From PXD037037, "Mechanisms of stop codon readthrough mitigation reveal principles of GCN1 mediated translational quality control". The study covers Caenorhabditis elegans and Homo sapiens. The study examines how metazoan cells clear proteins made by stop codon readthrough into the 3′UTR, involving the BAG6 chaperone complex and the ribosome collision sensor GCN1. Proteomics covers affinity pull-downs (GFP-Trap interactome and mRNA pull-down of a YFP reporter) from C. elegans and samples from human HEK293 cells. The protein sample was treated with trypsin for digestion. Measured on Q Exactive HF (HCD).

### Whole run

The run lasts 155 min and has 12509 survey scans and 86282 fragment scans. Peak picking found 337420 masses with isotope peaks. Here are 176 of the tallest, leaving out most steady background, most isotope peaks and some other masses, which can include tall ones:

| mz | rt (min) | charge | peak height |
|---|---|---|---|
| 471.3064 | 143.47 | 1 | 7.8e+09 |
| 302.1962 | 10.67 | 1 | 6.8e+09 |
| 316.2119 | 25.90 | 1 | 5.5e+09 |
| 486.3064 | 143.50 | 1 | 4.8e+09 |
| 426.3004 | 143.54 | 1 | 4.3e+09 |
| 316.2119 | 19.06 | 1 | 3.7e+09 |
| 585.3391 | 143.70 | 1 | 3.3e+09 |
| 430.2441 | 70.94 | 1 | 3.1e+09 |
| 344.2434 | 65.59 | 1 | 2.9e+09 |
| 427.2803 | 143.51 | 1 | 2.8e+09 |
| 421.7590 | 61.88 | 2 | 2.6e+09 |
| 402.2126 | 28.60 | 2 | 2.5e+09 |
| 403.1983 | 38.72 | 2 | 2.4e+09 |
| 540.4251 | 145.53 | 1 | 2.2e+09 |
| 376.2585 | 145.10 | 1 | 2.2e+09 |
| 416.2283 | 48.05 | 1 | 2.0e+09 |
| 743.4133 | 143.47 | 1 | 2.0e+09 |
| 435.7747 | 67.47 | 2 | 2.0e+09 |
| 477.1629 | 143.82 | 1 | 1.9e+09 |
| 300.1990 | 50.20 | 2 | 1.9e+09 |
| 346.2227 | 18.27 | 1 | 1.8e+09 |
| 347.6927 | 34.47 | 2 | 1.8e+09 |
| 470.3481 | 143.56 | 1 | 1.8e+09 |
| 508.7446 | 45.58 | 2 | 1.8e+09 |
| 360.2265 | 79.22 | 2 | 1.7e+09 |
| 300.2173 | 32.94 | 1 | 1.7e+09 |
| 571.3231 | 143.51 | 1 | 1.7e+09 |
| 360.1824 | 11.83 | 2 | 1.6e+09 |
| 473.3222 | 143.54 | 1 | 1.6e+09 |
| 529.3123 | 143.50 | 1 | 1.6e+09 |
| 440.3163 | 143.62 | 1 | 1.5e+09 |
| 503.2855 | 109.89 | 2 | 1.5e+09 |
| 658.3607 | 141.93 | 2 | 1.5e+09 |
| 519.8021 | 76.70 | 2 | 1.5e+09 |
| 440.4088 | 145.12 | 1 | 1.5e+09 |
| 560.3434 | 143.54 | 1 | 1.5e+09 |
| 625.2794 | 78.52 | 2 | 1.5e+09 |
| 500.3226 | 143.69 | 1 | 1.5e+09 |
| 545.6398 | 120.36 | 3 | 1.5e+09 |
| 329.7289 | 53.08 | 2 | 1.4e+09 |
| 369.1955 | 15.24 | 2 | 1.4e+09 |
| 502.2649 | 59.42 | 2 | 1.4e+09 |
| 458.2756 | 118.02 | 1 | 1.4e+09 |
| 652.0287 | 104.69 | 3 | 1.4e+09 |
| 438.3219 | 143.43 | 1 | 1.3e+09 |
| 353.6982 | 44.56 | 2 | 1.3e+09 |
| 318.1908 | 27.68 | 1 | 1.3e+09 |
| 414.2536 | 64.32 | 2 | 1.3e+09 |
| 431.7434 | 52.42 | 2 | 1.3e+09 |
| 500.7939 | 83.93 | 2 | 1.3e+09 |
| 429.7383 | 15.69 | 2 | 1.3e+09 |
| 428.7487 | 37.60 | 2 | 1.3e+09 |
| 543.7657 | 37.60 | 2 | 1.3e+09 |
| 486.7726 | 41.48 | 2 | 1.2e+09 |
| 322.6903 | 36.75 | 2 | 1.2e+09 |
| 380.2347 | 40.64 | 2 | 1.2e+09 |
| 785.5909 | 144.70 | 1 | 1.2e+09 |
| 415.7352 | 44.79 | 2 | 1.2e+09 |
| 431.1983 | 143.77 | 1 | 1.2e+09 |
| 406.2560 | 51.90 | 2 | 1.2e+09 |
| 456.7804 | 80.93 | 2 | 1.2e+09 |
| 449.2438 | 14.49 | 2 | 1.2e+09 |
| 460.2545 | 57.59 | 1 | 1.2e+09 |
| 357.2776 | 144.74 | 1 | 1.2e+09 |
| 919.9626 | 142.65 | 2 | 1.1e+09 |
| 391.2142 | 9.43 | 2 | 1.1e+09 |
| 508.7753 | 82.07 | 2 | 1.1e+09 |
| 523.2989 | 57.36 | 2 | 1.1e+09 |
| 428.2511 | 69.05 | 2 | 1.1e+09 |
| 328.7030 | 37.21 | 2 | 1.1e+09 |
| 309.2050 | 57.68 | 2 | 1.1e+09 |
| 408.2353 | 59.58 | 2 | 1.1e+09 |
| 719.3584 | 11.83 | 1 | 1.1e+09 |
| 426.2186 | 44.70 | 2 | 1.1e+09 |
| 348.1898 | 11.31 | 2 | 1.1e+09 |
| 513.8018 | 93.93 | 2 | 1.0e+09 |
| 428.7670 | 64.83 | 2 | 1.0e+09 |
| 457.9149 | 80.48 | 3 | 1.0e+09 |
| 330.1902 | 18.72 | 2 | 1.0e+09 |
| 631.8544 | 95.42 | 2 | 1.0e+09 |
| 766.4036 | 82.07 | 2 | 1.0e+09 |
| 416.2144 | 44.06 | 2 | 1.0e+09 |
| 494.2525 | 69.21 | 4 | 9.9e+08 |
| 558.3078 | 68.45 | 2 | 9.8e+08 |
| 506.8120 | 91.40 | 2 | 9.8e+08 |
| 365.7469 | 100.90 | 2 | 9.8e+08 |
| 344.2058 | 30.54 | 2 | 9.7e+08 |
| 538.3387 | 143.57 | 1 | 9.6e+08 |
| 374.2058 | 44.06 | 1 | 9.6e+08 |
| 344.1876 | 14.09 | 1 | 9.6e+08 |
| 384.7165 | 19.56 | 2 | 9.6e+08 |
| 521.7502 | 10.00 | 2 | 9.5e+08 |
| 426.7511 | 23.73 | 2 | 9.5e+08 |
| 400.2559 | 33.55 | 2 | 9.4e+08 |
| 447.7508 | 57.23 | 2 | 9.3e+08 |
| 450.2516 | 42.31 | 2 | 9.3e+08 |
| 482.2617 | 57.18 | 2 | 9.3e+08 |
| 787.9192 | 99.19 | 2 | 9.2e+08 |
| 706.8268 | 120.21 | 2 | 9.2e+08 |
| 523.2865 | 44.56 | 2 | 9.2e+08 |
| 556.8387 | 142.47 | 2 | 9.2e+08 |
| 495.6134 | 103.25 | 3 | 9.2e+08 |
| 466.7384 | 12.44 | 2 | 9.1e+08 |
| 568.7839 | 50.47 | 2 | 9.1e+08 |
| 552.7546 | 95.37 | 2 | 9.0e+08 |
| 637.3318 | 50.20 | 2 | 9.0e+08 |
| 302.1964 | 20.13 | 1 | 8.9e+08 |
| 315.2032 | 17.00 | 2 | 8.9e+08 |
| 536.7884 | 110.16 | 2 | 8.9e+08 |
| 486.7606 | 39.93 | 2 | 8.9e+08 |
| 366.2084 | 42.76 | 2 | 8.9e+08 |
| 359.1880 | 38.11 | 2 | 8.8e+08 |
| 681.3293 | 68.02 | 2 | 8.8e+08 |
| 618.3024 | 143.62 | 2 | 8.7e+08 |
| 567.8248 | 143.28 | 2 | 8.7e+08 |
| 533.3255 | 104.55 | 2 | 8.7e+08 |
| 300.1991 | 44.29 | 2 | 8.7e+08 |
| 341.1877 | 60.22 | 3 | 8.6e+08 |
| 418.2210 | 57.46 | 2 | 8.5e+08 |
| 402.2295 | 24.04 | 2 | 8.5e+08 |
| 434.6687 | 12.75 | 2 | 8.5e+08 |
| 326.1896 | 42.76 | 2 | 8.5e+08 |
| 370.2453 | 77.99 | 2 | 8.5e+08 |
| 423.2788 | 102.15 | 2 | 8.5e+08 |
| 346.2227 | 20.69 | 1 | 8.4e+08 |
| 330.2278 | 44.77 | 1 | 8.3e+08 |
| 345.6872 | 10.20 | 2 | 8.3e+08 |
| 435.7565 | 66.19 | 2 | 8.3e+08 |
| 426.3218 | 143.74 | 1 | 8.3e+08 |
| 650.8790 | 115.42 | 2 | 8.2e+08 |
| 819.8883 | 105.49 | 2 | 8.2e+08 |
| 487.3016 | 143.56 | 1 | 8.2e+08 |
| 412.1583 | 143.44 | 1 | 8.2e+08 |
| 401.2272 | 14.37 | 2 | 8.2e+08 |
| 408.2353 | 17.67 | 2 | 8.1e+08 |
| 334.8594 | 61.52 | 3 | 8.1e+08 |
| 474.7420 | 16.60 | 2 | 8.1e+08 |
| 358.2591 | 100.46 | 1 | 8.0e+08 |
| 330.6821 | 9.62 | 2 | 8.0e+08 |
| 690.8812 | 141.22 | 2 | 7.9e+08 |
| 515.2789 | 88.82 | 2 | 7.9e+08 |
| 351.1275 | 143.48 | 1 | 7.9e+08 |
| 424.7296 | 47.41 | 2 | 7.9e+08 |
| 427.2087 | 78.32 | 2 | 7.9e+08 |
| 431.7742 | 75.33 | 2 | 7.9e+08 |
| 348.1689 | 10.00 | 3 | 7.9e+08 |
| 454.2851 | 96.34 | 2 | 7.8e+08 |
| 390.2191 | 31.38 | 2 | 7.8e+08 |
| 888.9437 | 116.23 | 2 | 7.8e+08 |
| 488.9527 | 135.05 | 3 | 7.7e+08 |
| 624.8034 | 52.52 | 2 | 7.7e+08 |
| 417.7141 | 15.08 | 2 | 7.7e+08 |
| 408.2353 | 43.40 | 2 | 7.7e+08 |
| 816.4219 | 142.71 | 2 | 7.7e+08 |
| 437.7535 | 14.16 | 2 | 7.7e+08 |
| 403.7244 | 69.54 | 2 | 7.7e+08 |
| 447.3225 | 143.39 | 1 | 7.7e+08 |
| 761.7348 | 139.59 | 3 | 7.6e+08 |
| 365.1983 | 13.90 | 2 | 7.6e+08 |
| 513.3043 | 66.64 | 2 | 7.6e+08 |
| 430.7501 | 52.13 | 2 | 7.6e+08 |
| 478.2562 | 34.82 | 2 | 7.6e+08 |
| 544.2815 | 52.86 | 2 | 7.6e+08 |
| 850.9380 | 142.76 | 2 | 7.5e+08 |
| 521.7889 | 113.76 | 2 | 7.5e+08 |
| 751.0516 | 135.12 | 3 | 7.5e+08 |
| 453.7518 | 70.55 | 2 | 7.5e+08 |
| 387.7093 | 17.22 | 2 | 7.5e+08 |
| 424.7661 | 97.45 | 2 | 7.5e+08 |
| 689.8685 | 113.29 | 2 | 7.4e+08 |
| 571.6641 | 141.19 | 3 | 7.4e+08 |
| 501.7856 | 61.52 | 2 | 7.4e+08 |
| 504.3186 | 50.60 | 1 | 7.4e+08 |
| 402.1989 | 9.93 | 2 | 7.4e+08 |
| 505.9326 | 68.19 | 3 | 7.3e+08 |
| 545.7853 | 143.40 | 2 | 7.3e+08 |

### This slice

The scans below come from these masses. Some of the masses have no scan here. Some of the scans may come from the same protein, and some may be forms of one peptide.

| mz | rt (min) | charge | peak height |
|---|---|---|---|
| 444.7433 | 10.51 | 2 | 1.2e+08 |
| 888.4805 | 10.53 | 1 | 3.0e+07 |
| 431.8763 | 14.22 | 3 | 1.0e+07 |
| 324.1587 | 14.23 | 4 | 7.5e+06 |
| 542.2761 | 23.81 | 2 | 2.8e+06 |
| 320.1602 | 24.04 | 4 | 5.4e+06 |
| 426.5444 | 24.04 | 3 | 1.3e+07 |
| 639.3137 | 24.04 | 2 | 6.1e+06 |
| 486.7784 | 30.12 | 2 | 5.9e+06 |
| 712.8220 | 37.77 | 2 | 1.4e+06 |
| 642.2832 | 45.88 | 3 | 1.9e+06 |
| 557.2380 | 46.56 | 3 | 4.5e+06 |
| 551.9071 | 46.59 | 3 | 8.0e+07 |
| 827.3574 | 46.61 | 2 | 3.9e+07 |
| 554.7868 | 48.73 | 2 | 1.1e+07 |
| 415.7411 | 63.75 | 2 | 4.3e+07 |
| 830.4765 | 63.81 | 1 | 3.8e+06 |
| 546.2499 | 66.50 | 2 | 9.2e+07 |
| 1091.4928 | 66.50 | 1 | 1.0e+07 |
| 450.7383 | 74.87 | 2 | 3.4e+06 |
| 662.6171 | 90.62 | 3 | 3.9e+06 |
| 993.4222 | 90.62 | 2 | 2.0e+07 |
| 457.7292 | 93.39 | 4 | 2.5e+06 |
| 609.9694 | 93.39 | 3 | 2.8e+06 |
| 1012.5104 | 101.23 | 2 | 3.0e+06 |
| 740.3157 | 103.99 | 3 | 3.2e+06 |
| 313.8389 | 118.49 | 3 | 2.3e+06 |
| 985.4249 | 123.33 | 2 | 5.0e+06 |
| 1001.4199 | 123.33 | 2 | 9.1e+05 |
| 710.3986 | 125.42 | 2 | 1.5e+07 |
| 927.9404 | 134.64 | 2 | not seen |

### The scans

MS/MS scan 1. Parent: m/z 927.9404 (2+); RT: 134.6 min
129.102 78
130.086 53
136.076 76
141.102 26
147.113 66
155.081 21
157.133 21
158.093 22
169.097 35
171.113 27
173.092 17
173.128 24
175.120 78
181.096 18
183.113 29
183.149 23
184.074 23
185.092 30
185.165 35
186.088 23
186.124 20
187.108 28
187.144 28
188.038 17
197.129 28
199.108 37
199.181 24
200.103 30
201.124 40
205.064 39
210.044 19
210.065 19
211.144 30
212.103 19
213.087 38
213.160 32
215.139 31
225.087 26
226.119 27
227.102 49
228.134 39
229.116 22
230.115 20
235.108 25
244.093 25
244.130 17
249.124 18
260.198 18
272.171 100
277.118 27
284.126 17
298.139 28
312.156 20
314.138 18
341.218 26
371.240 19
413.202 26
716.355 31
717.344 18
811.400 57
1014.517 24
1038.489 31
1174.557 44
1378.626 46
Interpreted peaks:
175.120  y1 +R
272.171  y2 +P
371.240  y3 +V
716.355  y6 +SEE
1014.517  y9 +GQL
1174.557  y10 +C(cam)
1378.626  y12 +GF
215.139  b2 +LT
158.093  y1-NH3
197.129  b2-H2O
312.156  b3-H2O
187.144  a2
Candidate: LTDFGFC(cam)GQLSEEVPR (99%)

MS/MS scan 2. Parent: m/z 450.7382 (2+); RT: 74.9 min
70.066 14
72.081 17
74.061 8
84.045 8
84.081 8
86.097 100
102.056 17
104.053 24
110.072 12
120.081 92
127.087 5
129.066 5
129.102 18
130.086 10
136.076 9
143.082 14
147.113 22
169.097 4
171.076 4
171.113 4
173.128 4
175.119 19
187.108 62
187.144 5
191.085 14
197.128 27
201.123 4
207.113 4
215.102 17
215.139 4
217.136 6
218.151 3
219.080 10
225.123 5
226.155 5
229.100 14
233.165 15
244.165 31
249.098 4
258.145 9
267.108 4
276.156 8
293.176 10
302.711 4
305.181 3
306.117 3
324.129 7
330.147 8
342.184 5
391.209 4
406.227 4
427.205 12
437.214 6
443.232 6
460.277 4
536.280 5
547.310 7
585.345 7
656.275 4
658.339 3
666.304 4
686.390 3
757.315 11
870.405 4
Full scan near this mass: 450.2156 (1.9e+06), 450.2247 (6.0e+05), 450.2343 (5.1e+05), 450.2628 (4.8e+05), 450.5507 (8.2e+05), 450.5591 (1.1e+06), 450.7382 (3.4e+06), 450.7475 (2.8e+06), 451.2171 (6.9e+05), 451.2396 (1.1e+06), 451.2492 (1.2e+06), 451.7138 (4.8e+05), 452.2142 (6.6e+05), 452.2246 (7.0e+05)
Interpreted peaks:
147.113  y1 +K
276.156  y2 +E
460.277  y4 +AI
547.310  y5 +S
225.123  b2 +(pyro)-QI
129.102  y1-H2O
130.086  y1-NH3
258.145  y2-H2O
658.339  y6-H2O
207.113  b2-H2O
84.045  a1
197.128  a2
84.081  imm(K-NH3)
86.097  imm(L/I)
102.056  imm(E)
Candidate: (pyro)-QIESAIEK (99%)
Probable co-eluting peptide: EHGLVFMETSAK, 3+, precursor 450.22. Ions: y2 218.151, b2 267.108, y3 305.181, b3 324.129, y4 406.227, b4 437.214, b5 536.280

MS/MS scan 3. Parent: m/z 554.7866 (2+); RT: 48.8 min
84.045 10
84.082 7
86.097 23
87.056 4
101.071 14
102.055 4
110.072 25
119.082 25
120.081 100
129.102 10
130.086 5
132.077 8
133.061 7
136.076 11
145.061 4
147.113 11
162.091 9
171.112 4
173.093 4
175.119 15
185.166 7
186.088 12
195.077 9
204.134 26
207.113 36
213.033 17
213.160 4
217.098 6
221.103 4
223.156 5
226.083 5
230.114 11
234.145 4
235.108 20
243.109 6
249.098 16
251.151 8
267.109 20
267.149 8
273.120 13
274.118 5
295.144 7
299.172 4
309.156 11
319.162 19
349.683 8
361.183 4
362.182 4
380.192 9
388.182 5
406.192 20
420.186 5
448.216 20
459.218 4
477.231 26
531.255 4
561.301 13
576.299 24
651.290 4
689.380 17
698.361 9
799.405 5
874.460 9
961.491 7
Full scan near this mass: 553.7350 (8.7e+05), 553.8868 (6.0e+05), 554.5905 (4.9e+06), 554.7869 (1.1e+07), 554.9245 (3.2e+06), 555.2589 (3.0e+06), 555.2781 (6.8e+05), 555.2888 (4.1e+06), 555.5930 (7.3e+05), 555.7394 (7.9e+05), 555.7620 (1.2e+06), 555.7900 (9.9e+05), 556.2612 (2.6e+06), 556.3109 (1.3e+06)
Interpreted peaks:
147.113  y1 +K
204.134  y2 +G
319.162  y3 +N(deam)
406.192  y4 +S
477.231  y5 +A
576.299  y6 +V
689.380  y7 +I
874.460  y9 +GQ
961.491  y10 +S
235.108  b2 +FS
420.186  b4 +GQ
129.102  y1-H2O
130.086  y1-NH3
388.182  y4-H2O
459.218  y5-H2O
230.114  y5-H2O++
217.098  b2-H2O
274.118  b3-H2O
207.113  a2
145.061  internal SG
171.112  internal VA
185.166  internal IV-CO
186.088  internal GQ
213.160  internal IV
273.120  internal SGQ
299.172  internal GQI
84.045  imm(Q-NH3)
84.082  imm(K-NH3)
86.097  imm(L/I)
101.071  imm(Q)
120.081  imm(F)
Candidate: FSGQIVASN(deam)GK (99%)

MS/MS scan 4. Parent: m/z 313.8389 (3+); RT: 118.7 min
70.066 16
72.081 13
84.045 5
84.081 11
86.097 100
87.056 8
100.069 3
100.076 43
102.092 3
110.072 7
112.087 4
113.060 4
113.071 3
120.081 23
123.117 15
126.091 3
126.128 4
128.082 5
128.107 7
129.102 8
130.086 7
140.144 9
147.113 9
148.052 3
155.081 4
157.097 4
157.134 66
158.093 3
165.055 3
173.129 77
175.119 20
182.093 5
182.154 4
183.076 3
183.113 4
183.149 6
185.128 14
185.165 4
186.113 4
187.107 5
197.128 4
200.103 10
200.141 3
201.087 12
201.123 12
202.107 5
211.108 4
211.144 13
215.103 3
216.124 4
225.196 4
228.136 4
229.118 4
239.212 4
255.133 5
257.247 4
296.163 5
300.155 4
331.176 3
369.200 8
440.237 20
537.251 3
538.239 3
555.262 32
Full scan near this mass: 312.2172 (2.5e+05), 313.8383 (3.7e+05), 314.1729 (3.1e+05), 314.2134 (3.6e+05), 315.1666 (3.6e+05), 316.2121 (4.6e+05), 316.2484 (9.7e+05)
Interpreted peaks:
175.119  y1 +R
369.200  y3 +GH
440.237  y4 +A
555.262  y5 +D
201.123  b2 +SI
158.093  y1-NH3
537.251  y5-H2O
538.239  y5-NH3
183.113  b2-H2O
173.129  a2
157.134  internal IA-CO
185.128  internal IA
229.118  internal ID
300.155  internal AID
86.097  imm(L/I)
110.072  imm(H)
112.087  imm(R-NH3)
Candidate: SIAIDAGHR (99%)

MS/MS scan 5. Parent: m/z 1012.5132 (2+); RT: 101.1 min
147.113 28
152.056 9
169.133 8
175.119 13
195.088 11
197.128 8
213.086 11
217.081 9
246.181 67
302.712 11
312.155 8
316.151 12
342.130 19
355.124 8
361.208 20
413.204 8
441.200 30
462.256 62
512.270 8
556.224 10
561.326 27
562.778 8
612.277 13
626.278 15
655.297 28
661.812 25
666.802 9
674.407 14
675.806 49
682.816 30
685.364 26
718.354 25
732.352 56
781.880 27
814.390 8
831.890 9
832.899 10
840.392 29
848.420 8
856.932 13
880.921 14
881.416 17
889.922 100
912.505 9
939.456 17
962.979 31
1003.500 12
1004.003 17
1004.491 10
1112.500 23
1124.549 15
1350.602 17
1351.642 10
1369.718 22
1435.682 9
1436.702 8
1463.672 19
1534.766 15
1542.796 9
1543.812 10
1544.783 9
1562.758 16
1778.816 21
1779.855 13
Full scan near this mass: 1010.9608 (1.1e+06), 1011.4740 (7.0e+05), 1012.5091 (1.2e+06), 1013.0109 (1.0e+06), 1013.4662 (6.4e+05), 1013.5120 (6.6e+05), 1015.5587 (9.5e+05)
Interpreted peaks:
147.113  y1 +K
246.181  y2 +V
361.208  y3 +D
462.256  y4 +T
561.326  y5 +V
674.407  y6 +L
912.505  y8 +TH
1369.718  y11 +WRD
685.364  y11++
856.932  y14++ +EVD
962.979  y16++ +PD
197.128  b2 +VP
312.155  b3 +D
441.200  b4 +E
655.297  b6 +VD
1112.500  b9 +WRD
1350.602  b11 +TH
675.806  b11++
1463.672  b12 +L
732.352  b12++
1562.758  b13 +V
781.880  b13++
1778.816  b15 +TD
889.922  b15++
939.456  b16++ +V
848.420  y14-NH3++
666.802  b11-H2O++
880.921  b15-H2O++
881.416  b15-NH3++
169.133  a2
413.204  a4
1534.766  a13
1003.500  prec-H2O++
1004.003  prec-NH3++
213.086  internal PD
217.081  internal DT
316.151  internal VTD
342.130  internal PDE
556.224  internal PDEVD
Candidate: VPDEVDWRDTHLVTDVK (99%)

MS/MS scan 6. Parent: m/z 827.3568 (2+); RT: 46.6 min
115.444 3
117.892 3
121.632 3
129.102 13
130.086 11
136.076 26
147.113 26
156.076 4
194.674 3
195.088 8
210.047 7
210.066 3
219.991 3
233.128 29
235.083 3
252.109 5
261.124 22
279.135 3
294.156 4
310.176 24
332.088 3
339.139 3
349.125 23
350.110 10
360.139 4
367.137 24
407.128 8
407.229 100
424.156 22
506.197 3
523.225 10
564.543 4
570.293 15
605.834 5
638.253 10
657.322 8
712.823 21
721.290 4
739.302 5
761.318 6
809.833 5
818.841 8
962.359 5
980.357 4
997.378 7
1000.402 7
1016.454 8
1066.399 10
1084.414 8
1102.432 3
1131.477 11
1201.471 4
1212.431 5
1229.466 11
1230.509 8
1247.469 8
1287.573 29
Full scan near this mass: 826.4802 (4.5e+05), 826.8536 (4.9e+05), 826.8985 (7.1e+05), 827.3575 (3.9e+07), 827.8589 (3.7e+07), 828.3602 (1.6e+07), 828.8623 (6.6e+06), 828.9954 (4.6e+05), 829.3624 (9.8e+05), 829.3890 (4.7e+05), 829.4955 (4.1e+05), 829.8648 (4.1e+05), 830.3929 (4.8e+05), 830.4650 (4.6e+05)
Interpreted peaks:
147.113  y1 +K
310.176  y2 +Y
407.229  y3 +P
570.293  y4 +Y
657.322  y5 +S
1016.454  y8 +TEE
1131.477  y9 +D
1287.573  y11 +GV
712.823  y12++ +H
367.137  b3 +DNH
424.156  b4 +G
523.225  b5 +V
638.253  b6 +D
739.302  b7 +T
997.378  b9 +EE
1084.414  b10 +S
1247.469  b11 +Y
129.102  y1-H2O
130.086  y1-NH3
761.318  y13-NH3++
349.125  b3-H2O
350.110  b3-NH3
407.128  b4-NH3
506.197  b5-NH3
721.290  b7-H2O
980.357  b9-NH3
1066.399  b10-H2O
1229.466  b11-H2O
339.139  a3
818.841  prec-NH3++
195.088  internal HG
233.128  internal YP-CO
252.109  internal NH
261.124  internal YP
294.156  internal HGV
360.139  internal TEE
136.076  imm(Y)
Candidate: DNHGVDTEESYPYK (99%)

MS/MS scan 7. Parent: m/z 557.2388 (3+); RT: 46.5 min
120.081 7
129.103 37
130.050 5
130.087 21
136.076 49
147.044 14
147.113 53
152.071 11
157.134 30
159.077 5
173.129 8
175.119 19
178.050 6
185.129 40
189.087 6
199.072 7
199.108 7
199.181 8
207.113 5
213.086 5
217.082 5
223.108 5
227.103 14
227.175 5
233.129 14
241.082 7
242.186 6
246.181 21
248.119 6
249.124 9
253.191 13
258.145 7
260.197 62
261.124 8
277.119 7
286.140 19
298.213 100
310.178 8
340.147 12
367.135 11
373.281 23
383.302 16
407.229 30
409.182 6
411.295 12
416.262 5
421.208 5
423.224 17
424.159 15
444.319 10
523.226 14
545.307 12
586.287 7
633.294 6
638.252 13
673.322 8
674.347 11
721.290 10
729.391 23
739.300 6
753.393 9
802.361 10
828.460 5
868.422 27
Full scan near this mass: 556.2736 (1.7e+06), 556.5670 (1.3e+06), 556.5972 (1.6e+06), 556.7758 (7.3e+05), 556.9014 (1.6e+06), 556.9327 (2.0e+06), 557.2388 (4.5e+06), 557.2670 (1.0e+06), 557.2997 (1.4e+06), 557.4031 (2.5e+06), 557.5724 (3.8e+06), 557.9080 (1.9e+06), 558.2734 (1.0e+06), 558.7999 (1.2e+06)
Against scan 6, the neutral mass is about 16.00 Da heavier. The peaks in common include that scan's b3, b4, b5, b6, b7, y1 and y2. Moved by the same mass: scan 6's y3 to 423.224, y4 to 586.287, y5 to 673.322.
Interpreted peaks:
147.113  y1 +K
310.178  y2 +Y
423.224  y3 +P(ox)
586.287  y4 +Y
673.322  y5 +S
802.361  y6 +E
367.135  b3 +DNH
424.159  b4 +G
523.226  b5 +V
638.252  b6 +D
739.300  b7 +T
129.103  y1-H2O
130.087  y1-NH3
721.290  b7-H2O
409.182  internal HGVD
136.076  imm(Y)
Candidate: DNHGVDTEESYP(ox)YK (75%)

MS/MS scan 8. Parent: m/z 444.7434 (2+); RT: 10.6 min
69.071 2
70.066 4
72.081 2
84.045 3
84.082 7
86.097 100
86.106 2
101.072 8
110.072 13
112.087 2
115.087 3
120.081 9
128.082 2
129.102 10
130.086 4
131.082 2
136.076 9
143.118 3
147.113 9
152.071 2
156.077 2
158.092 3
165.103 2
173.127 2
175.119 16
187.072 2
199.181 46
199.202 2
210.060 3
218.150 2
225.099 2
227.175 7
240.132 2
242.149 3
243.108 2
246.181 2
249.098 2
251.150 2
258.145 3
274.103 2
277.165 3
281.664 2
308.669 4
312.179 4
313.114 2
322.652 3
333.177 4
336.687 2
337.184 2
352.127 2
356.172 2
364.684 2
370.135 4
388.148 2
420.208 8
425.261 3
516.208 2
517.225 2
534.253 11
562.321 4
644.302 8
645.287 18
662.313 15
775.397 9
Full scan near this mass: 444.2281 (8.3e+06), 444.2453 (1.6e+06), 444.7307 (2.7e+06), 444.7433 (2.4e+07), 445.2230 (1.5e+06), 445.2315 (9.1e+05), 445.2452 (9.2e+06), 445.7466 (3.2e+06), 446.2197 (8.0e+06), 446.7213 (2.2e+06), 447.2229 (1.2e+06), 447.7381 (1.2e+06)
Interpreted peaks:
147.113  y1 +K
333.177  y3 +GE
420.208  y4 +S
534.253  y5 +N
662.313  y6 +Q
775.397  y7 +I
227.175  b2 +II
129.102  y1-H2O
130.086  y1-NH3
258.145  y2-H2O
517.225  y5-NH3
644.302  y6-H2O
645.287  y6-NH3
322.652  y6-H2O++
199.181  a2
187.072  internal GE
242.149  internal IQ
243.108  internal QN
274.103  internal SGE
388.148  internal NSGE
84.045  imm(E-H2O)
84.082  imm(K-NH3)
86.097  imm(L/I)
101.072  imm(Q)
Candidate: IIQNSGEK (99%)

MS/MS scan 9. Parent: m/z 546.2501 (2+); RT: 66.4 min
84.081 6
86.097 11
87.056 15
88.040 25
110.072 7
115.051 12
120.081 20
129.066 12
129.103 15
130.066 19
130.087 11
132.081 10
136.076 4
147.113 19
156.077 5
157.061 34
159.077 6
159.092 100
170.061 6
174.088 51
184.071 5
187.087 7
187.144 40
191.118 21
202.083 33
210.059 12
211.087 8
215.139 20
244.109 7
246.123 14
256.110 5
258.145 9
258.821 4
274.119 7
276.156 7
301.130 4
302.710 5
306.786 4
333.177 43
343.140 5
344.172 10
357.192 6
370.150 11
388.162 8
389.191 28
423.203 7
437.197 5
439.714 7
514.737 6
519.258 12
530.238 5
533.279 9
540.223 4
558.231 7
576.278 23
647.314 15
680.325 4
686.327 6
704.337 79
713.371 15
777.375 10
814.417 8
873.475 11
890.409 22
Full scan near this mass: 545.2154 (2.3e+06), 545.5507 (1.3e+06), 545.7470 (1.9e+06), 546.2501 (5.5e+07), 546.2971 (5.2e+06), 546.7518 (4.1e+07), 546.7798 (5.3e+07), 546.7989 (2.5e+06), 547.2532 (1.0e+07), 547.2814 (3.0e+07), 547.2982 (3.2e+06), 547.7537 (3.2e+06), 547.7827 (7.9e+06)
Interpreted peaks:
147.113  y1 +K
276.156  y2 +E
333.177  y3 +G
519.258  y4 +W
576.278  y5 +G
647.314  y6 +A
704.337  y7 +G
890.409  y8 +W
202.083  b2 +NS
388.162  b3 +W
129.103  y1-H2O
130.087  y1-NH3
258.145  y2-H2O
686.327  y7-H2O
437.197  y8-NH3++
184.071  b2-H2O
370.150  b3-H2O
87.056  a1
174.088  a2
129.066  internal GA
244.109  internal WG
246.123  internal SW-CO
256.110  internal SW-H2O
274.119  internal SW
301.130  internal GWG
84.081  imm(K-NH3)
159.092  imm(W)
Candidate: NSWGAGWGEK (99%)

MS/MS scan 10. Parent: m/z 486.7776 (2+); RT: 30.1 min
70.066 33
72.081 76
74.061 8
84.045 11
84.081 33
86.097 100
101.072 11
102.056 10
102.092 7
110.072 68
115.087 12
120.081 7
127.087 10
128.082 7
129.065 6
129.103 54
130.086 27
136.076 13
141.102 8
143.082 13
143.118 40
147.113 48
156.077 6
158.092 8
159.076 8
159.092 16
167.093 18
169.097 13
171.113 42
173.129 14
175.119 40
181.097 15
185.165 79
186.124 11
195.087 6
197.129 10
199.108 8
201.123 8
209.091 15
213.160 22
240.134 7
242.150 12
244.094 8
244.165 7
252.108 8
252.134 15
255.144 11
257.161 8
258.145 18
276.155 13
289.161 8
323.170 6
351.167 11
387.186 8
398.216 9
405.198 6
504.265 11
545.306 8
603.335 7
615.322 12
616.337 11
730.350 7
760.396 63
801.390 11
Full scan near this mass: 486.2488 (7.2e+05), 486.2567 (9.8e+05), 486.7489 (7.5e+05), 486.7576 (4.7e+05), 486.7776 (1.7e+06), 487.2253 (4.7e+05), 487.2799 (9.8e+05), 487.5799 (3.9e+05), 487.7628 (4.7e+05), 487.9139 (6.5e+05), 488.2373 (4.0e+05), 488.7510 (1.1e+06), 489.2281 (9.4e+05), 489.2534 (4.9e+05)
Interpreted peaks:
175.119  y1 +R
545.306  y5
616.337  y6 +A
760.396  y8 +GS
213.160  b2 +LV
158.092  y1-NH3
255.144  y2-NH3
185.165  a2
70.066  imm(P)
72.081  imm(V)
74.061  imm(T)
86.097  imm(L/I)
Candidate: LVGSATTAPR (90%)

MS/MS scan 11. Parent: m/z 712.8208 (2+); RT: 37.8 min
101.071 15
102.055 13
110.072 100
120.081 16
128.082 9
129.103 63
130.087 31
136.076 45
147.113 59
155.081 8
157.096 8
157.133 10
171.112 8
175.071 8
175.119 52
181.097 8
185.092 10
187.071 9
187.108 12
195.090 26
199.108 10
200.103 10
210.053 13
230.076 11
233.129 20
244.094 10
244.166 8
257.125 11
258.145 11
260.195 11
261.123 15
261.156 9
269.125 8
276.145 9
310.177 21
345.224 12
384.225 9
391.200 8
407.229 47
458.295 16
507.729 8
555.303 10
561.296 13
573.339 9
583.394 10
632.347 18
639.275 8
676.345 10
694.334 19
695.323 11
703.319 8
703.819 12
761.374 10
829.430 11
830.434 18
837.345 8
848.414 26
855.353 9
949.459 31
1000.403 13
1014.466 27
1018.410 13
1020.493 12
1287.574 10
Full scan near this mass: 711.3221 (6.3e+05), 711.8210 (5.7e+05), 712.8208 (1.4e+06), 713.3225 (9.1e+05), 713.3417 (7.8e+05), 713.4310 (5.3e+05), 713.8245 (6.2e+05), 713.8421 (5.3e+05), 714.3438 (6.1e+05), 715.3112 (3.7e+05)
Compared with scan 6, this peptide measures about 229.07 Da lighter. The peaks in common include that scan's y1, y2, y3 and y11. Moved by the same mass: scan 6's b4 to 195.090 (b2 here), b10 to 855.353 (b8 here), b11 to 1018.410 (b9 here).
Interpreted peaks:
147.113  y1 +K
310.177  y2 +Y
407.229  y3 +P
1287.574  y11
195.090  b2 +HG
639.275  b6
855.353  b8 +ES
1018.410  b9 +Y
129.103  y1-H2O
130.087  y1-NH3
276.145  b3-H2O
837.345  b8-H2O
1000.403  b9-H2O
703.819  prec-H2O++
102.055  imm(E)
110.072  imm(H)
136.076  imm(Y)
Candidate: HGVDTEESYPYK (99%)

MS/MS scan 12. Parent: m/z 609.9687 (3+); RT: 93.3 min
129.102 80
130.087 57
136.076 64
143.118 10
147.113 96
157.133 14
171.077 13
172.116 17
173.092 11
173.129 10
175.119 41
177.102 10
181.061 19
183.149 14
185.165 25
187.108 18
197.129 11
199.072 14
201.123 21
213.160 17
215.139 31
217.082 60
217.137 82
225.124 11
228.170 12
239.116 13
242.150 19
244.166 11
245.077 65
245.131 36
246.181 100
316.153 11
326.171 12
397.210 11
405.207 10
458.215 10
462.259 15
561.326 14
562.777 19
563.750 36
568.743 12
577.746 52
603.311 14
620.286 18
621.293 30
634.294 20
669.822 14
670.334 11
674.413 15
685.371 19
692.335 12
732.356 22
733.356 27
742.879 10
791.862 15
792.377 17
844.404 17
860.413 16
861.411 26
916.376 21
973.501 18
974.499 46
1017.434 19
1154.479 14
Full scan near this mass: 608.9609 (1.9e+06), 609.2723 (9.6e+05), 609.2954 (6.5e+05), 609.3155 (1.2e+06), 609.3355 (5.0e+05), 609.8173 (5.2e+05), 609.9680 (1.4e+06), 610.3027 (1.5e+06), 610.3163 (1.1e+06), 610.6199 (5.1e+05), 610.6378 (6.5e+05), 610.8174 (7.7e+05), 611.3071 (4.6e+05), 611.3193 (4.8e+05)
Against scan 5, the neutral mass is about 196.13 Da lighter. The peaks in common include that scan's y1, y2, y4, y5, y6 and y11++. Moved by the same mass, divided by the ion's charge: scan 5's b4 to 245.077 (b2 here), b9 to 916.376 (b7 here), b11 to 1154.479 (b9 here), b11++ to 577.746 (b9++ here), b12++ to 634.294 (b10++ here).
Interpreted peaks:
147.113  y1 +K
246.181  y2 +V
462.259  y4 +TD
561.326  y5 +V
674.413  y6 +L
685.371  y11++
742.879  y12++ +D
245.077  b2 +DE
916.376  b7
1017.434  b8 +T
1154.479  b9 +H
577.746  b9++
634.294  b10++ +L
791.862  b13++ +VTD
129.102  y1-H2O
130.087  y1-NH3
228.170  y2-H2O
568.743  b9-H2O++
217.082  a2
316.153  a3
458.215  internal DWR
Candidate: DEVDWRDTHLVTDVK (99%)

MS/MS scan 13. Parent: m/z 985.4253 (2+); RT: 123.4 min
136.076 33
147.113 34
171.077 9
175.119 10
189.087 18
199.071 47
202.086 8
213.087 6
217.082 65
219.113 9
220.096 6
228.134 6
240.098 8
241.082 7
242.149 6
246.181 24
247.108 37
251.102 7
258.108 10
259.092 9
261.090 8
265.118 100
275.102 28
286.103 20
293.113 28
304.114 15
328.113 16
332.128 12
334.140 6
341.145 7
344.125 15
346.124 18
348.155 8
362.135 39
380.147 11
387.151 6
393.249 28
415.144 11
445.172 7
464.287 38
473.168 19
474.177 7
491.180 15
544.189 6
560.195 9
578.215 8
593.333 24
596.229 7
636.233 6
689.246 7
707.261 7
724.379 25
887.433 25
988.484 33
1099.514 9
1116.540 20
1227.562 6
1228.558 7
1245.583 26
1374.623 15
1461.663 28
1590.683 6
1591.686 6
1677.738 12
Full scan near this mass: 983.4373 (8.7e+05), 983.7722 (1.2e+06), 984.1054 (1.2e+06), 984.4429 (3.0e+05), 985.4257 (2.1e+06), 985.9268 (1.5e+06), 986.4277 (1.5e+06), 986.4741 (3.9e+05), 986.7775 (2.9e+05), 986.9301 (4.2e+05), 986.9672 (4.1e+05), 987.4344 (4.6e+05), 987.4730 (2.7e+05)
Interpreted peaks:
147.113  y1 +K
246.181  y2 +V
393.249  y3 +F
464.287  y4 +A
593.333  y5 +E
724.379  y6 +M
887.433  y7 +Y
988.484  y8 +T
1116.540  y9 +Q
1245.583  y10 +E
1374.623  y11 +E
1461.663  y12 +S
1590.683  y13 +E
1677.738  y14 +S
293.113  b2 +EY
380.147  b3 +S
596.229  b5 +ES
1099.514  y9-NH3
1227.562  y10-H2O
1228.558  y10-NH3
275.102  b2-H2O
362.135  b3-H2O
491.180  b4-H2O
578.215  b5-H2O
707.261  b6-H2O
265.118  a2
189.087  internal SE-CO
199.071  internal SE-H2O
217.082  internal SE
219.113  internal AF
240.098  internal EQ-H2O
241.082  internal EE-H2O
251.102  internal YS
258.108  internal EQ
259.092  internal EE
261.090  internal ME
286.103  internal SES-H2O
304.114  internal SES
328.113  internal ESE-H2O
332.128  internal MEA
346.124  internal ESE
348.155  internal EAF
387.151  internal EEQ
136.076  imm(Y)
1591.686  y13 isotope
Candidate: EYSESEEQTYMEAFVK (99%)

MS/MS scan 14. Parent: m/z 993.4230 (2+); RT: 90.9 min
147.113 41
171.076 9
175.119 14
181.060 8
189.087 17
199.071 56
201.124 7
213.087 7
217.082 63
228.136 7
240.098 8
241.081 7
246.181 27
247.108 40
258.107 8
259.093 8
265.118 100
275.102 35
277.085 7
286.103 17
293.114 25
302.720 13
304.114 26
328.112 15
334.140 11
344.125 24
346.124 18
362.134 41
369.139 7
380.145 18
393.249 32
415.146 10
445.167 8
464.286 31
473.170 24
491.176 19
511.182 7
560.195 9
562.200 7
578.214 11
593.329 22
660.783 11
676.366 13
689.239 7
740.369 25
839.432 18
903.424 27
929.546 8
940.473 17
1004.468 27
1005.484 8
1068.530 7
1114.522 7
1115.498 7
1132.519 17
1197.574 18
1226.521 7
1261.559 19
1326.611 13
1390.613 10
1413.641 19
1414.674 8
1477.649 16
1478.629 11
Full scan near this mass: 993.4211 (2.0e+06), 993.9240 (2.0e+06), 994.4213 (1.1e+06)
Against scan 13, this peptide measures about 16.00 Da heavier. Shared peaks include scan 13's b2, b3, y1, y2, y3, y4 and y5. Shifted by that mass: that scan's y6 to 740.369, y7 to 903.424, y8 to 1004.468, y9 to 1132.519, y10 to 1261.559.
Interpreted peaks:
147.113  y1 +K
246.181  y2 +V
393.249  y3 +F
464.286  y4 +A
593.329  y5 +E
740.369  y6 +M(ox)
903.424  y7 +Y
1004.468  y8 +T
1132.519  y9 +Q
1261.559  y10 +E
1390.613  y11 +E
1477.649  y12 +S
293.114  b2 +EY
380.145  b3 +S
676.366  y6-CH4SO
839.432  y7-CH4SO
940.473  y8-CH4SO
1068.530  y9-CH4SO
1114.522  y9-H2O
1115.498  y9-NH3
1197.574  y10-CH4SO
1326.611  y11-CH4SO
275.102  b2-H2O
362.134  b3-H2O
491.176  b4-H2O
578.214  b5-H2O
265.118  a2
189.087  internal SE-CO
199.071  internal SE-H2O
217.082  internal SE
240.098  internal EQ-H2O
241.081  internal EE-H2O
258.107  internal EQ
259.093  internal EE
277.085  internal M(ox)E
286.103  internal SES-H2O
304.114  internal SES
328.112  internal ESE-H2O
346.124  internal ESE
511.182  internal YM(ox)EA
Candidate: EYSESEEQTYM(ox)EAFVK (99%)

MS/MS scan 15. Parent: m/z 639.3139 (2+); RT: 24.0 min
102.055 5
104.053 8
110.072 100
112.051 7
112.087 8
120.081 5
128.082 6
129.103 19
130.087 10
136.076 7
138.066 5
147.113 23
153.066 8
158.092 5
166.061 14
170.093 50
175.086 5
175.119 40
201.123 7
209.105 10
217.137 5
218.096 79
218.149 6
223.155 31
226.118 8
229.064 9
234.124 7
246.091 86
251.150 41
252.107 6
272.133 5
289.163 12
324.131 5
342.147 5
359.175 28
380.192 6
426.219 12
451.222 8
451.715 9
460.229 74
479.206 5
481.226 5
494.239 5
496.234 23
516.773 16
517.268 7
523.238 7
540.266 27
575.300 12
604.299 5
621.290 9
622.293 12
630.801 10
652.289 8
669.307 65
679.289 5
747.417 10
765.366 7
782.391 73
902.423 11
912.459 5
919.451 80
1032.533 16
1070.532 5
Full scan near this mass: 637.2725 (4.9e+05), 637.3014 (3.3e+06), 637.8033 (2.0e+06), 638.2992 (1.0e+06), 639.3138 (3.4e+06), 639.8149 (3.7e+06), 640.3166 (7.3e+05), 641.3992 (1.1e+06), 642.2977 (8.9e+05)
Interpreted peaks:
175.119  y1 +R
289.163  y2 +N
426.219  y3 +H
540.266  y4 +N
669.307  y5 +E
782.391  y6 +I
919.451  y7 +H
460.229  y7++
1032.533  y8 +I
516.773  y8++
246.091  b2 +NM
359.175  b3 +I
496.234  b4 +H
158.092  y1-NH3
272.133  y2-NH3
523.238  y4-NH3
765.366  y6-NH3
902.423  y7-NH3
451.222  y7-H2O++
451.715  y7-NH3++
229.064  b2-NH3
342.147  b3-NH3
479.206  b4-NH3
218.096  a2
630.801  prec-NH3++
223.155  internal IH-CO
251.150  internal IH
252.107  internal NH
380.192  internal HIE
494.239  internal HIEN
102.055  imm(E)
104.053  imm(M)
110.072  imm(H)
112.087  imm(R-NH3)
Candidate: NMIHIENHNR (99%)

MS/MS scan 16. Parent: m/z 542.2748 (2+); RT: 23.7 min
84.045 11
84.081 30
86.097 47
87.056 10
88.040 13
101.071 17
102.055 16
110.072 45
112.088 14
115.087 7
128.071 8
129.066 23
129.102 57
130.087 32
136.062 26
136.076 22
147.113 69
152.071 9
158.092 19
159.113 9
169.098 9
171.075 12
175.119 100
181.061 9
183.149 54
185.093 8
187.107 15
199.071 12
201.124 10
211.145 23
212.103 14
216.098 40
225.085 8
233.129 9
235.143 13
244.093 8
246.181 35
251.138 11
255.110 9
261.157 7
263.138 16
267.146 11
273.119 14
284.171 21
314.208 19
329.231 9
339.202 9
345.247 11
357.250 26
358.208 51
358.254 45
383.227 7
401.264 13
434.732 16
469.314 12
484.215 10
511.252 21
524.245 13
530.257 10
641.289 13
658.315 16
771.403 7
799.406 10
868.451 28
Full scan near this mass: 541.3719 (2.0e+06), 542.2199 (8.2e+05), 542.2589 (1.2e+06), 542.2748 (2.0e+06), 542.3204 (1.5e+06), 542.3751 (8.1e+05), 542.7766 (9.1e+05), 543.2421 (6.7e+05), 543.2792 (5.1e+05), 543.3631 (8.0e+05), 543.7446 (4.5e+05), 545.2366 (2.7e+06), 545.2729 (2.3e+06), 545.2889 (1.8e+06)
Interpreted peaks:
147.113  y1 +K
261.157  y2 +N
358.208  y3 +P
530.257  y5 +GD
658.315  y6 +Q
771.403  y7 +I
868.451  y8 +P
434.732  y8++
216.098  b2 +TN
129.102  y1-H2O
130.087  y1-NH3
641.289  y6-NH3
199.071  b2-NH3
339.202  internal PIQ
511.252  internal PIQGD
84.045  imm(Q-NH3)
84.081  imm(K-NH3)
86.097  imm(L/I)
87.056  imm(N)
88.040  imm(D)
101.071  imm(Q)
Candidate: TNPIQGDPNK (99%)

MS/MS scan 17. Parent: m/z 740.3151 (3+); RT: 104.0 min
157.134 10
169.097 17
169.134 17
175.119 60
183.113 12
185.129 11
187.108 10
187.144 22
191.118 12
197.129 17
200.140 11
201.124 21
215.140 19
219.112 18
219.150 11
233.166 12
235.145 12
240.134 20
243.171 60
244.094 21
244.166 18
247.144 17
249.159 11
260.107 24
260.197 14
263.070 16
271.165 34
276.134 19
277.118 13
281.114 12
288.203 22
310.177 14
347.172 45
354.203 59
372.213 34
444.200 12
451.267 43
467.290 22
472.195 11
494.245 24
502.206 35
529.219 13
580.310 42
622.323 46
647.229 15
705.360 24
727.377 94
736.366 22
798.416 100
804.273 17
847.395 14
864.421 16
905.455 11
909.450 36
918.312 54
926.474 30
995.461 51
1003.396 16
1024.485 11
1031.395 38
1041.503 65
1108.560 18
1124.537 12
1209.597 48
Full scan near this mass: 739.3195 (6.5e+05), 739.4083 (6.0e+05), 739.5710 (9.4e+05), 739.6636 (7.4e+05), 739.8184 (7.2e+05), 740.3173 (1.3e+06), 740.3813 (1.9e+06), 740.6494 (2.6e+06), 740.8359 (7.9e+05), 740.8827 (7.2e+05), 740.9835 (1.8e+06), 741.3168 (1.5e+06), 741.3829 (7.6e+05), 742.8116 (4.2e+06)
Interpreted peaks:
175.119  y1 +R
288.203  y2 +I
451.267  y3 +Y
580.310  y4 +E
727.377  y5 +F
798.416  y6 +A
926.474  y7 +Q
1041.503  y8 +D
472.195  b4
529.219  b5 +G
804.273  b7 +C(cam)N(deam)
918.312  b9 +GG
1031.395  b10 +L
647.229  b12++ +M(ox)D
909.450  y7-NH3
1124.537  y9-CH4SO
444.200  a4
347.172  internal QAF
Candidate: YGNHGC(cam)N(deam)GGLM(ox)DQAFEYIR (98%)

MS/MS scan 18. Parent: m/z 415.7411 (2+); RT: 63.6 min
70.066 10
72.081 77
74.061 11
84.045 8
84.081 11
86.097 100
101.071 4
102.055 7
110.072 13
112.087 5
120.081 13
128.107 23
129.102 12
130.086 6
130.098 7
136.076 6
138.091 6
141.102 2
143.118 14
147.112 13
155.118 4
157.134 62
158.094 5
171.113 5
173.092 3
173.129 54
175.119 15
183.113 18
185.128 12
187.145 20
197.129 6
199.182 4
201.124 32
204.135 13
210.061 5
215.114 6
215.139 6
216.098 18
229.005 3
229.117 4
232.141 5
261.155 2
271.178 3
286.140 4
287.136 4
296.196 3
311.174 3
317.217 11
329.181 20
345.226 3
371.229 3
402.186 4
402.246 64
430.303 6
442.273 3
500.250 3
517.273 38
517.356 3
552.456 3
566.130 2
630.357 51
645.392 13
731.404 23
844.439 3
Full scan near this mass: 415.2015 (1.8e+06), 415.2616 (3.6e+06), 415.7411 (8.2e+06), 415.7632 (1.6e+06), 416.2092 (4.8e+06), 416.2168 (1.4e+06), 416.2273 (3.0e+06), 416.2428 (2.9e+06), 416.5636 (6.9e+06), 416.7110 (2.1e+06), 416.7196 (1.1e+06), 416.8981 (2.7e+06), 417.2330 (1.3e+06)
Interpreted peaks:
175.119  y1 +R
232.141  y2 +G
345.226  y3 +I
402.246  y4 +G
517.273  y5 +D
630.357  y6 +L
731.404  y7 +T
201.124  b2 +VT
158.094  y1-NH3
215.114  y2-NH3
500.250  y5-NH3
183.113  b2-H2O
296.196  b3-H2O
173.129  a2
143.118  internal GI-CO
171.113  internal GI
187.145  internal TL-CO
197.129  internal TL-H2O
215.139  internal TL
229.117  internal LD
286.140  internal LDG
72.081  imm(V)
74.061  imm(T)
86.097  imm(L/I)
112.087  imm(R-NH3)
Candidate: VTLDGIGR (99%)

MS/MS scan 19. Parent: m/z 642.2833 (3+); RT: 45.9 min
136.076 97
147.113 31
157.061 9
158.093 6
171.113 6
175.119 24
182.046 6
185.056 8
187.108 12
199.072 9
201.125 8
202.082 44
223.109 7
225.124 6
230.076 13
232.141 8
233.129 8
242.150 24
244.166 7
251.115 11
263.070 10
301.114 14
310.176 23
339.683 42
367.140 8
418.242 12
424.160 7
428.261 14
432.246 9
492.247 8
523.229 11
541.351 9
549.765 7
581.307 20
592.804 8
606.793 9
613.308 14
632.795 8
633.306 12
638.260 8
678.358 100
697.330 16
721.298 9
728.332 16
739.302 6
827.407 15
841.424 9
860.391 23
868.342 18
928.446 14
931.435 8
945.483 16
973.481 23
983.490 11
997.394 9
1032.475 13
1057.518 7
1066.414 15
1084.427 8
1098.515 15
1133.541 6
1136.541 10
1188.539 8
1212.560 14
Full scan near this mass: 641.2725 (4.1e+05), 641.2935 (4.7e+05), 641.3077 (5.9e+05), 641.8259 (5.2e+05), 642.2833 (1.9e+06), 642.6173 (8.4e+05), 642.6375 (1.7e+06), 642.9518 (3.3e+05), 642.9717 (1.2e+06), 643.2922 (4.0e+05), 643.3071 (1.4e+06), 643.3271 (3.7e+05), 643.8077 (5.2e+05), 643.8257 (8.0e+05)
Against scan 6, the neutral mass is about 271.13 Da heavier. The peaks in common include that scan's b3, b4, b5, b6, b7, b9 and b10. Shifted by that mass: that scan's y1 to 418.242 (y3 here), y2 to 581.307 (y4 here), y3 to 678.358 (y5 here), y4 to 841.424 (y6 here), y5 to 928.446 (y7 here).
Interpreted peaks:
175.119  y1 +R
232.141  y2 +G
418.242  y3 +K(cm)
581.307  y4 +Y
678.358  y5 +P
339.683  y5++
841.424  y6 +Y
928.446  y7 +S
230.076  b2 +DN
367.140  b3 +H
424.160  b4 +G
523.229  b5 +V
638.260  b6 +D
739.302  b7 +T
868.342  b8 +E
997.394  b9 +E
1084.427  b10 +S
158.093  y1-NH3
721.298  b7-H2O
1066.414  b10-H2O
202.082  a2
136.076  imm(Y)
Candidate: DNHGVDTEESYPYK(cm)GR (75%)

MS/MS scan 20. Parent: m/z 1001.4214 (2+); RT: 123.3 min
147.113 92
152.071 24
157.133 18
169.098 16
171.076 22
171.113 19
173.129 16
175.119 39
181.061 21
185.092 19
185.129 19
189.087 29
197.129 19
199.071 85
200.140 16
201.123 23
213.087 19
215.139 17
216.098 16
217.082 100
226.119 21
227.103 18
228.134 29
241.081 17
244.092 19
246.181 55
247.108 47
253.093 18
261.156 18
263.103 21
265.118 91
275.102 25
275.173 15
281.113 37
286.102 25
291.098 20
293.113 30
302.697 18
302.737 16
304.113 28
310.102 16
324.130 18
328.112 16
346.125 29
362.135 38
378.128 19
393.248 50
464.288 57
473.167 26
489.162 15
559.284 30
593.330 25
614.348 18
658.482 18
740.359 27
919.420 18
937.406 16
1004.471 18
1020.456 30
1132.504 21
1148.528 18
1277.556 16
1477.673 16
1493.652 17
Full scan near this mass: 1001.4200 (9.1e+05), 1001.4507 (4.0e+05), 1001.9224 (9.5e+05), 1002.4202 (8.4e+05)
Compared with scan 13, this peptide measures about 31.99 Da heavier. Recurring here: scan 13's b2, y1, y2, y3, y4 and y5. Shifted by that mass: scan 13's y7 to 919.420, y8 to 1020.456, y9 to 1148.528, y10 to 1277.556, y12 to 1493.652.
Interpreted peaks:
147.113  y1 +K
246.181  y2 +V
393.248  y3 +F
464.288  y4 +A
593.330  y5 +E
919.420  y7 +YM(diox)
1020.456  y8 +T
1148.528  y9 +Q
1277.556  y10 +E
1493.652  y12 +SE
293.113  b2 +EY
275.102  b2-H2O
362.135  b3-H2O
265.118  a2
286.102  internal SES-H2O
304.113  internal SES
328.112  internal ESE-H2O
346.125  internal ESE
Candidate: EYSESEEQTYM(diox)EAFVK (90%)

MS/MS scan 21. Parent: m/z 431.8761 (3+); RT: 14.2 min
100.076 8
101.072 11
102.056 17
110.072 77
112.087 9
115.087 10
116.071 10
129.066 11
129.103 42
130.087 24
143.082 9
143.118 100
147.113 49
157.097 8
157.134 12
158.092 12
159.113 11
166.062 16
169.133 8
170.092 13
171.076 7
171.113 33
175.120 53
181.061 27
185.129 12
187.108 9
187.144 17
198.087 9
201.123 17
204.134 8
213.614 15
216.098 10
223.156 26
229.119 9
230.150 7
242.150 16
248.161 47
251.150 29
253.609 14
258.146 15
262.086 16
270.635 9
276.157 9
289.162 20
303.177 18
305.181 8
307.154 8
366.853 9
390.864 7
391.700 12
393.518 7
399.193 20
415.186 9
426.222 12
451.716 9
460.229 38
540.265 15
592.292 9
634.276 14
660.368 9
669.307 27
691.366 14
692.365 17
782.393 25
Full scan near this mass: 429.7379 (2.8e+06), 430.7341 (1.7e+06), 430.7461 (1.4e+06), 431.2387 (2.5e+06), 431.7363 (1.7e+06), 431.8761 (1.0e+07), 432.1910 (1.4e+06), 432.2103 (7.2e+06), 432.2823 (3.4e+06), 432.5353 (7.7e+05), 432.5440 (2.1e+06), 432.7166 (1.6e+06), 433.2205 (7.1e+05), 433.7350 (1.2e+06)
Compared with scan 15, this peptide measures about 15.99 Da heavier. Recurring here: that scan's y1, y2, y3, y4, y5, y6 and y7++. Moved by the same mass: that scan's b2 to 262.086.
Interpreted peaks:
175.120  y1 +R
289.162  y2 +N
426.222  y3 +H
213.614  y3++
540.265  y4 +N
270.635  y4++
669.307  y5 +E
782.393  y6 +I
391.700  y6++
460.229  y7++ +H
307.154  y7+++
262.086  b2 +NM(ox)
158.092  y1-NH3
451.716  y7-NH3++
198.087  b2-CH4SO
102.056  imm(E)
110.072  imm(H)
112.087  imm(R-NH3)
Candidate: NM(ox)IHIENHNR (99%)

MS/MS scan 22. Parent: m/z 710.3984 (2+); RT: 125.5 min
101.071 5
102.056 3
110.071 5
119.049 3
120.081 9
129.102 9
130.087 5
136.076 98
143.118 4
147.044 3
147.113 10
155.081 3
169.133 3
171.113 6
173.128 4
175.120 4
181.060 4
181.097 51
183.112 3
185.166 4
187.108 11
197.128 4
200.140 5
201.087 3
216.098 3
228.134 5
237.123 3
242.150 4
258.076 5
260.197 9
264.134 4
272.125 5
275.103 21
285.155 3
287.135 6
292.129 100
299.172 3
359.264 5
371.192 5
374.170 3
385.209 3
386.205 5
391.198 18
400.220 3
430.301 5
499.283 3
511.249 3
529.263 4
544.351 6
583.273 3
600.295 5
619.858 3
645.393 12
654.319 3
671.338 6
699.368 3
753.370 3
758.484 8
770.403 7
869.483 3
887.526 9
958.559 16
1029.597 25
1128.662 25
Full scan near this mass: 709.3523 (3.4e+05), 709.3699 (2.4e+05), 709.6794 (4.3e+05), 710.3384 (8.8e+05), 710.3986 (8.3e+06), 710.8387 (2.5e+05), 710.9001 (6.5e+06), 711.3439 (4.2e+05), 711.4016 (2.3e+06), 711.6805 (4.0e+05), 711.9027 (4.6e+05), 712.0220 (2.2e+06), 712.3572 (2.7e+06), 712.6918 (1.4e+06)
Interpreted peaks:
147.113  y1 +K
260.197  y2 +L
359.264  y3 +V
430.301  y4 +A
544.351  y5 +N
645.393  y6 +T
758.484  y7 +I
887.526  y8 +E
958.559  y9 +A
1029.597  y10 +A
1128.662  y11 +V
292.129  b2 +YQ
391.198  b3 +V
129.102  y1-H2O
130.087  y1-NH3
619.858  y12-H2O++
275.103  b2-NH3
374.170  b3-NH3
264.134  a2
143.118  internal VA-CO
171.113  internal VA
200.140  internal QV-CO
201.087  internal AE
216.098  internal TN
228.134  internal QV
242.150  internal VAA
272.125  internal AAE
285.155  internal NAV
287.135  internal TNA
299.172  internal QVA
371.192  internal VAAE
385.209  internal AAEI
386.205  internal TNAV
400.220  internal ITNA
101.071  imm(Q)
102.056  imm(E)
136.076  imm(Y)
Candidate: YQVAAEITNAVLK (99%)

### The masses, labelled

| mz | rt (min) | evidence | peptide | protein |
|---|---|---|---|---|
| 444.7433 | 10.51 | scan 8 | IIQNSGEK | Peptidase M24 domain-containing protein (Q9N5B3) |
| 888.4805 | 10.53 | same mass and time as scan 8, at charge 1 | IIQNSGEK | Peptidase M24 domain-containing protein (Q9N5B3) |
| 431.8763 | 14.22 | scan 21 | NM(ox)IHIENHNR | cpl-1 |
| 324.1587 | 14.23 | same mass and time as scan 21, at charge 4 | NM(ox)IHIENHNR | cpl-1 |
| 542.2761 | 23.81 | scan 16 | TNPIQGDPNK | cyp-13A5 (or a close relative) |
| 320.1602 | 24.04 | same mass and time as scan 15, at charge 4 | NMIHIENHNR | cpl-1 |
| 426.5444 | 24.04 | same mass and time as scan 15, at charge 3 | NMIHIENHNR | cpl-1 |
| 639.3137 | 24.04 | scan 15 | NMIHIENHNR | cpl-1 |
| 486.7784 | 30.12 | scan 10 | LVGSATTAPR | cyp-13A5 |
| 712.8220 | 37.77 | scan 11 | HGVDTEESYPYK | cpl-1 |
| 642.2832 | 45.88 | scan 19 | DNHGVDTEESYPYK(cm)GR (uncertain) | cpl-1, if the peptide is right |
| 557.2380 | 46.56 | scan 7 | DNHGVDTEESYP(ox)YK (uncertain) | cpl-1, if the peptide is right |
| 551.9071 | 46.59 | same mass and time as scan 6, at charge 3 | DNHGVDTEESYPYK | cpl-1 |
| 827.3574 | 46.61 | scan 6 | DNHGVDTEESYPYK | cpl-1 |
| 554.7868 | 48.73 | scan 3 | FSGQIVASN(deam)GK | Secreted protein (Q23642) |
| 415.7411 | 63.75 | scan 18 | VTLDGIGR | Secreted protein (Q23642) |
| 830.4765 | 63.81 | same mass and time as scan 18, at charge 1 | VTLDGIGR | Secreted protein (Q23642) |
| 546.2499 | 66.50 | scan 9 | NSWGAGWGEK | cpl-1 |
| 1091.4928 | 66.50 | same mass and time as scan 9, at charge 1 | NSWGAGWGEK | cpl-1 |
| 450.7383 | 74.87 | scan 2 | (pyro)-QIESAIEK | cpl-1 |
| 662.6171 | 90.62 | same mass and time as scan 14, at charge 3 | EYSESEEQTYM(ox)EAFVK | cpl-1 |
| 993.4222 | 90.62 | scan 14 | EYSESEEQTYM(ox)EAFVK | cpl-1 |
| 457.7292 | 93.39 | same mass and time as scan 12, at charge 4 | DEVDWRDTHLVTDVK | cpl-1 |
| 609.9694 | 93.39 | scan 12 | DEVDWRDTHLVTDVK | cpl-1 |
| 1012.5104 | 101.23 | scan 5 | VPDEVDWRDTHLVTDVK | cpl-1 |
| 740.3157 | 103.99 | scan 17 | YGNHGC(cam)N(deam)GGLM(ox)DQAFEYIR | cpl-1 |
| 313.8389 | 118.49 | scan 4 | SIAIDAGHR | cpl-1 |
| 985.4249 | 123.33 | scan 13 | EYSESEEQTYMEAFVK | cpl-1 |
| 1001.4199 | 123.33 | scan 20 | EYSESEEQTYM(diox)EAFVK | cpl-1 |
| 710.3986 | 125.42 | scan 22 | YQVAAEITNAVLK | Peptidase M24 domain-containing protein (Q9N5B3) |
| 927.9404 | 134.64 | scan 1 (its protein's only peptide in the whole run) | LTDFGFC(cam)GQLSEEVPR | pak-2 (rests on one peptide) |

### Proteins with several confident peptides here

- Scans 2, 4, 5, 6, 9, 11, 12, 13, 14, 15, 17, 20 and 21: 10 peptides of Cathepsin L-like (cpl-1, O45734). These scans cover residues 24-31, 42-67, 120-136, 179-211, 253-261 and 304-313 of its 337 residues. Scans 7 and 19 may belong here too.
- Scans 3 and 18: 2 peptides of Secreted protein (CELE_ZK856.7, Q23642). These scans cover residues 31-41 and 86-93 of its 121 residues.
- Scans 8 and 22: 2 peptides of Peptidase M24 domain-containing protein (CELE_W08E12.7, Q9N5B3). These scans cover residues 32-44 and 212-219 of its 391 residues.
- Scans 10 and 16: 2 peptides of Putative cytochrome P450 CYP13A5 (cyp-13A5, Q27514). These scans cover residues 102-111 and 499-508 of its 520 residues. 1 of the peptides could also come from a close relative.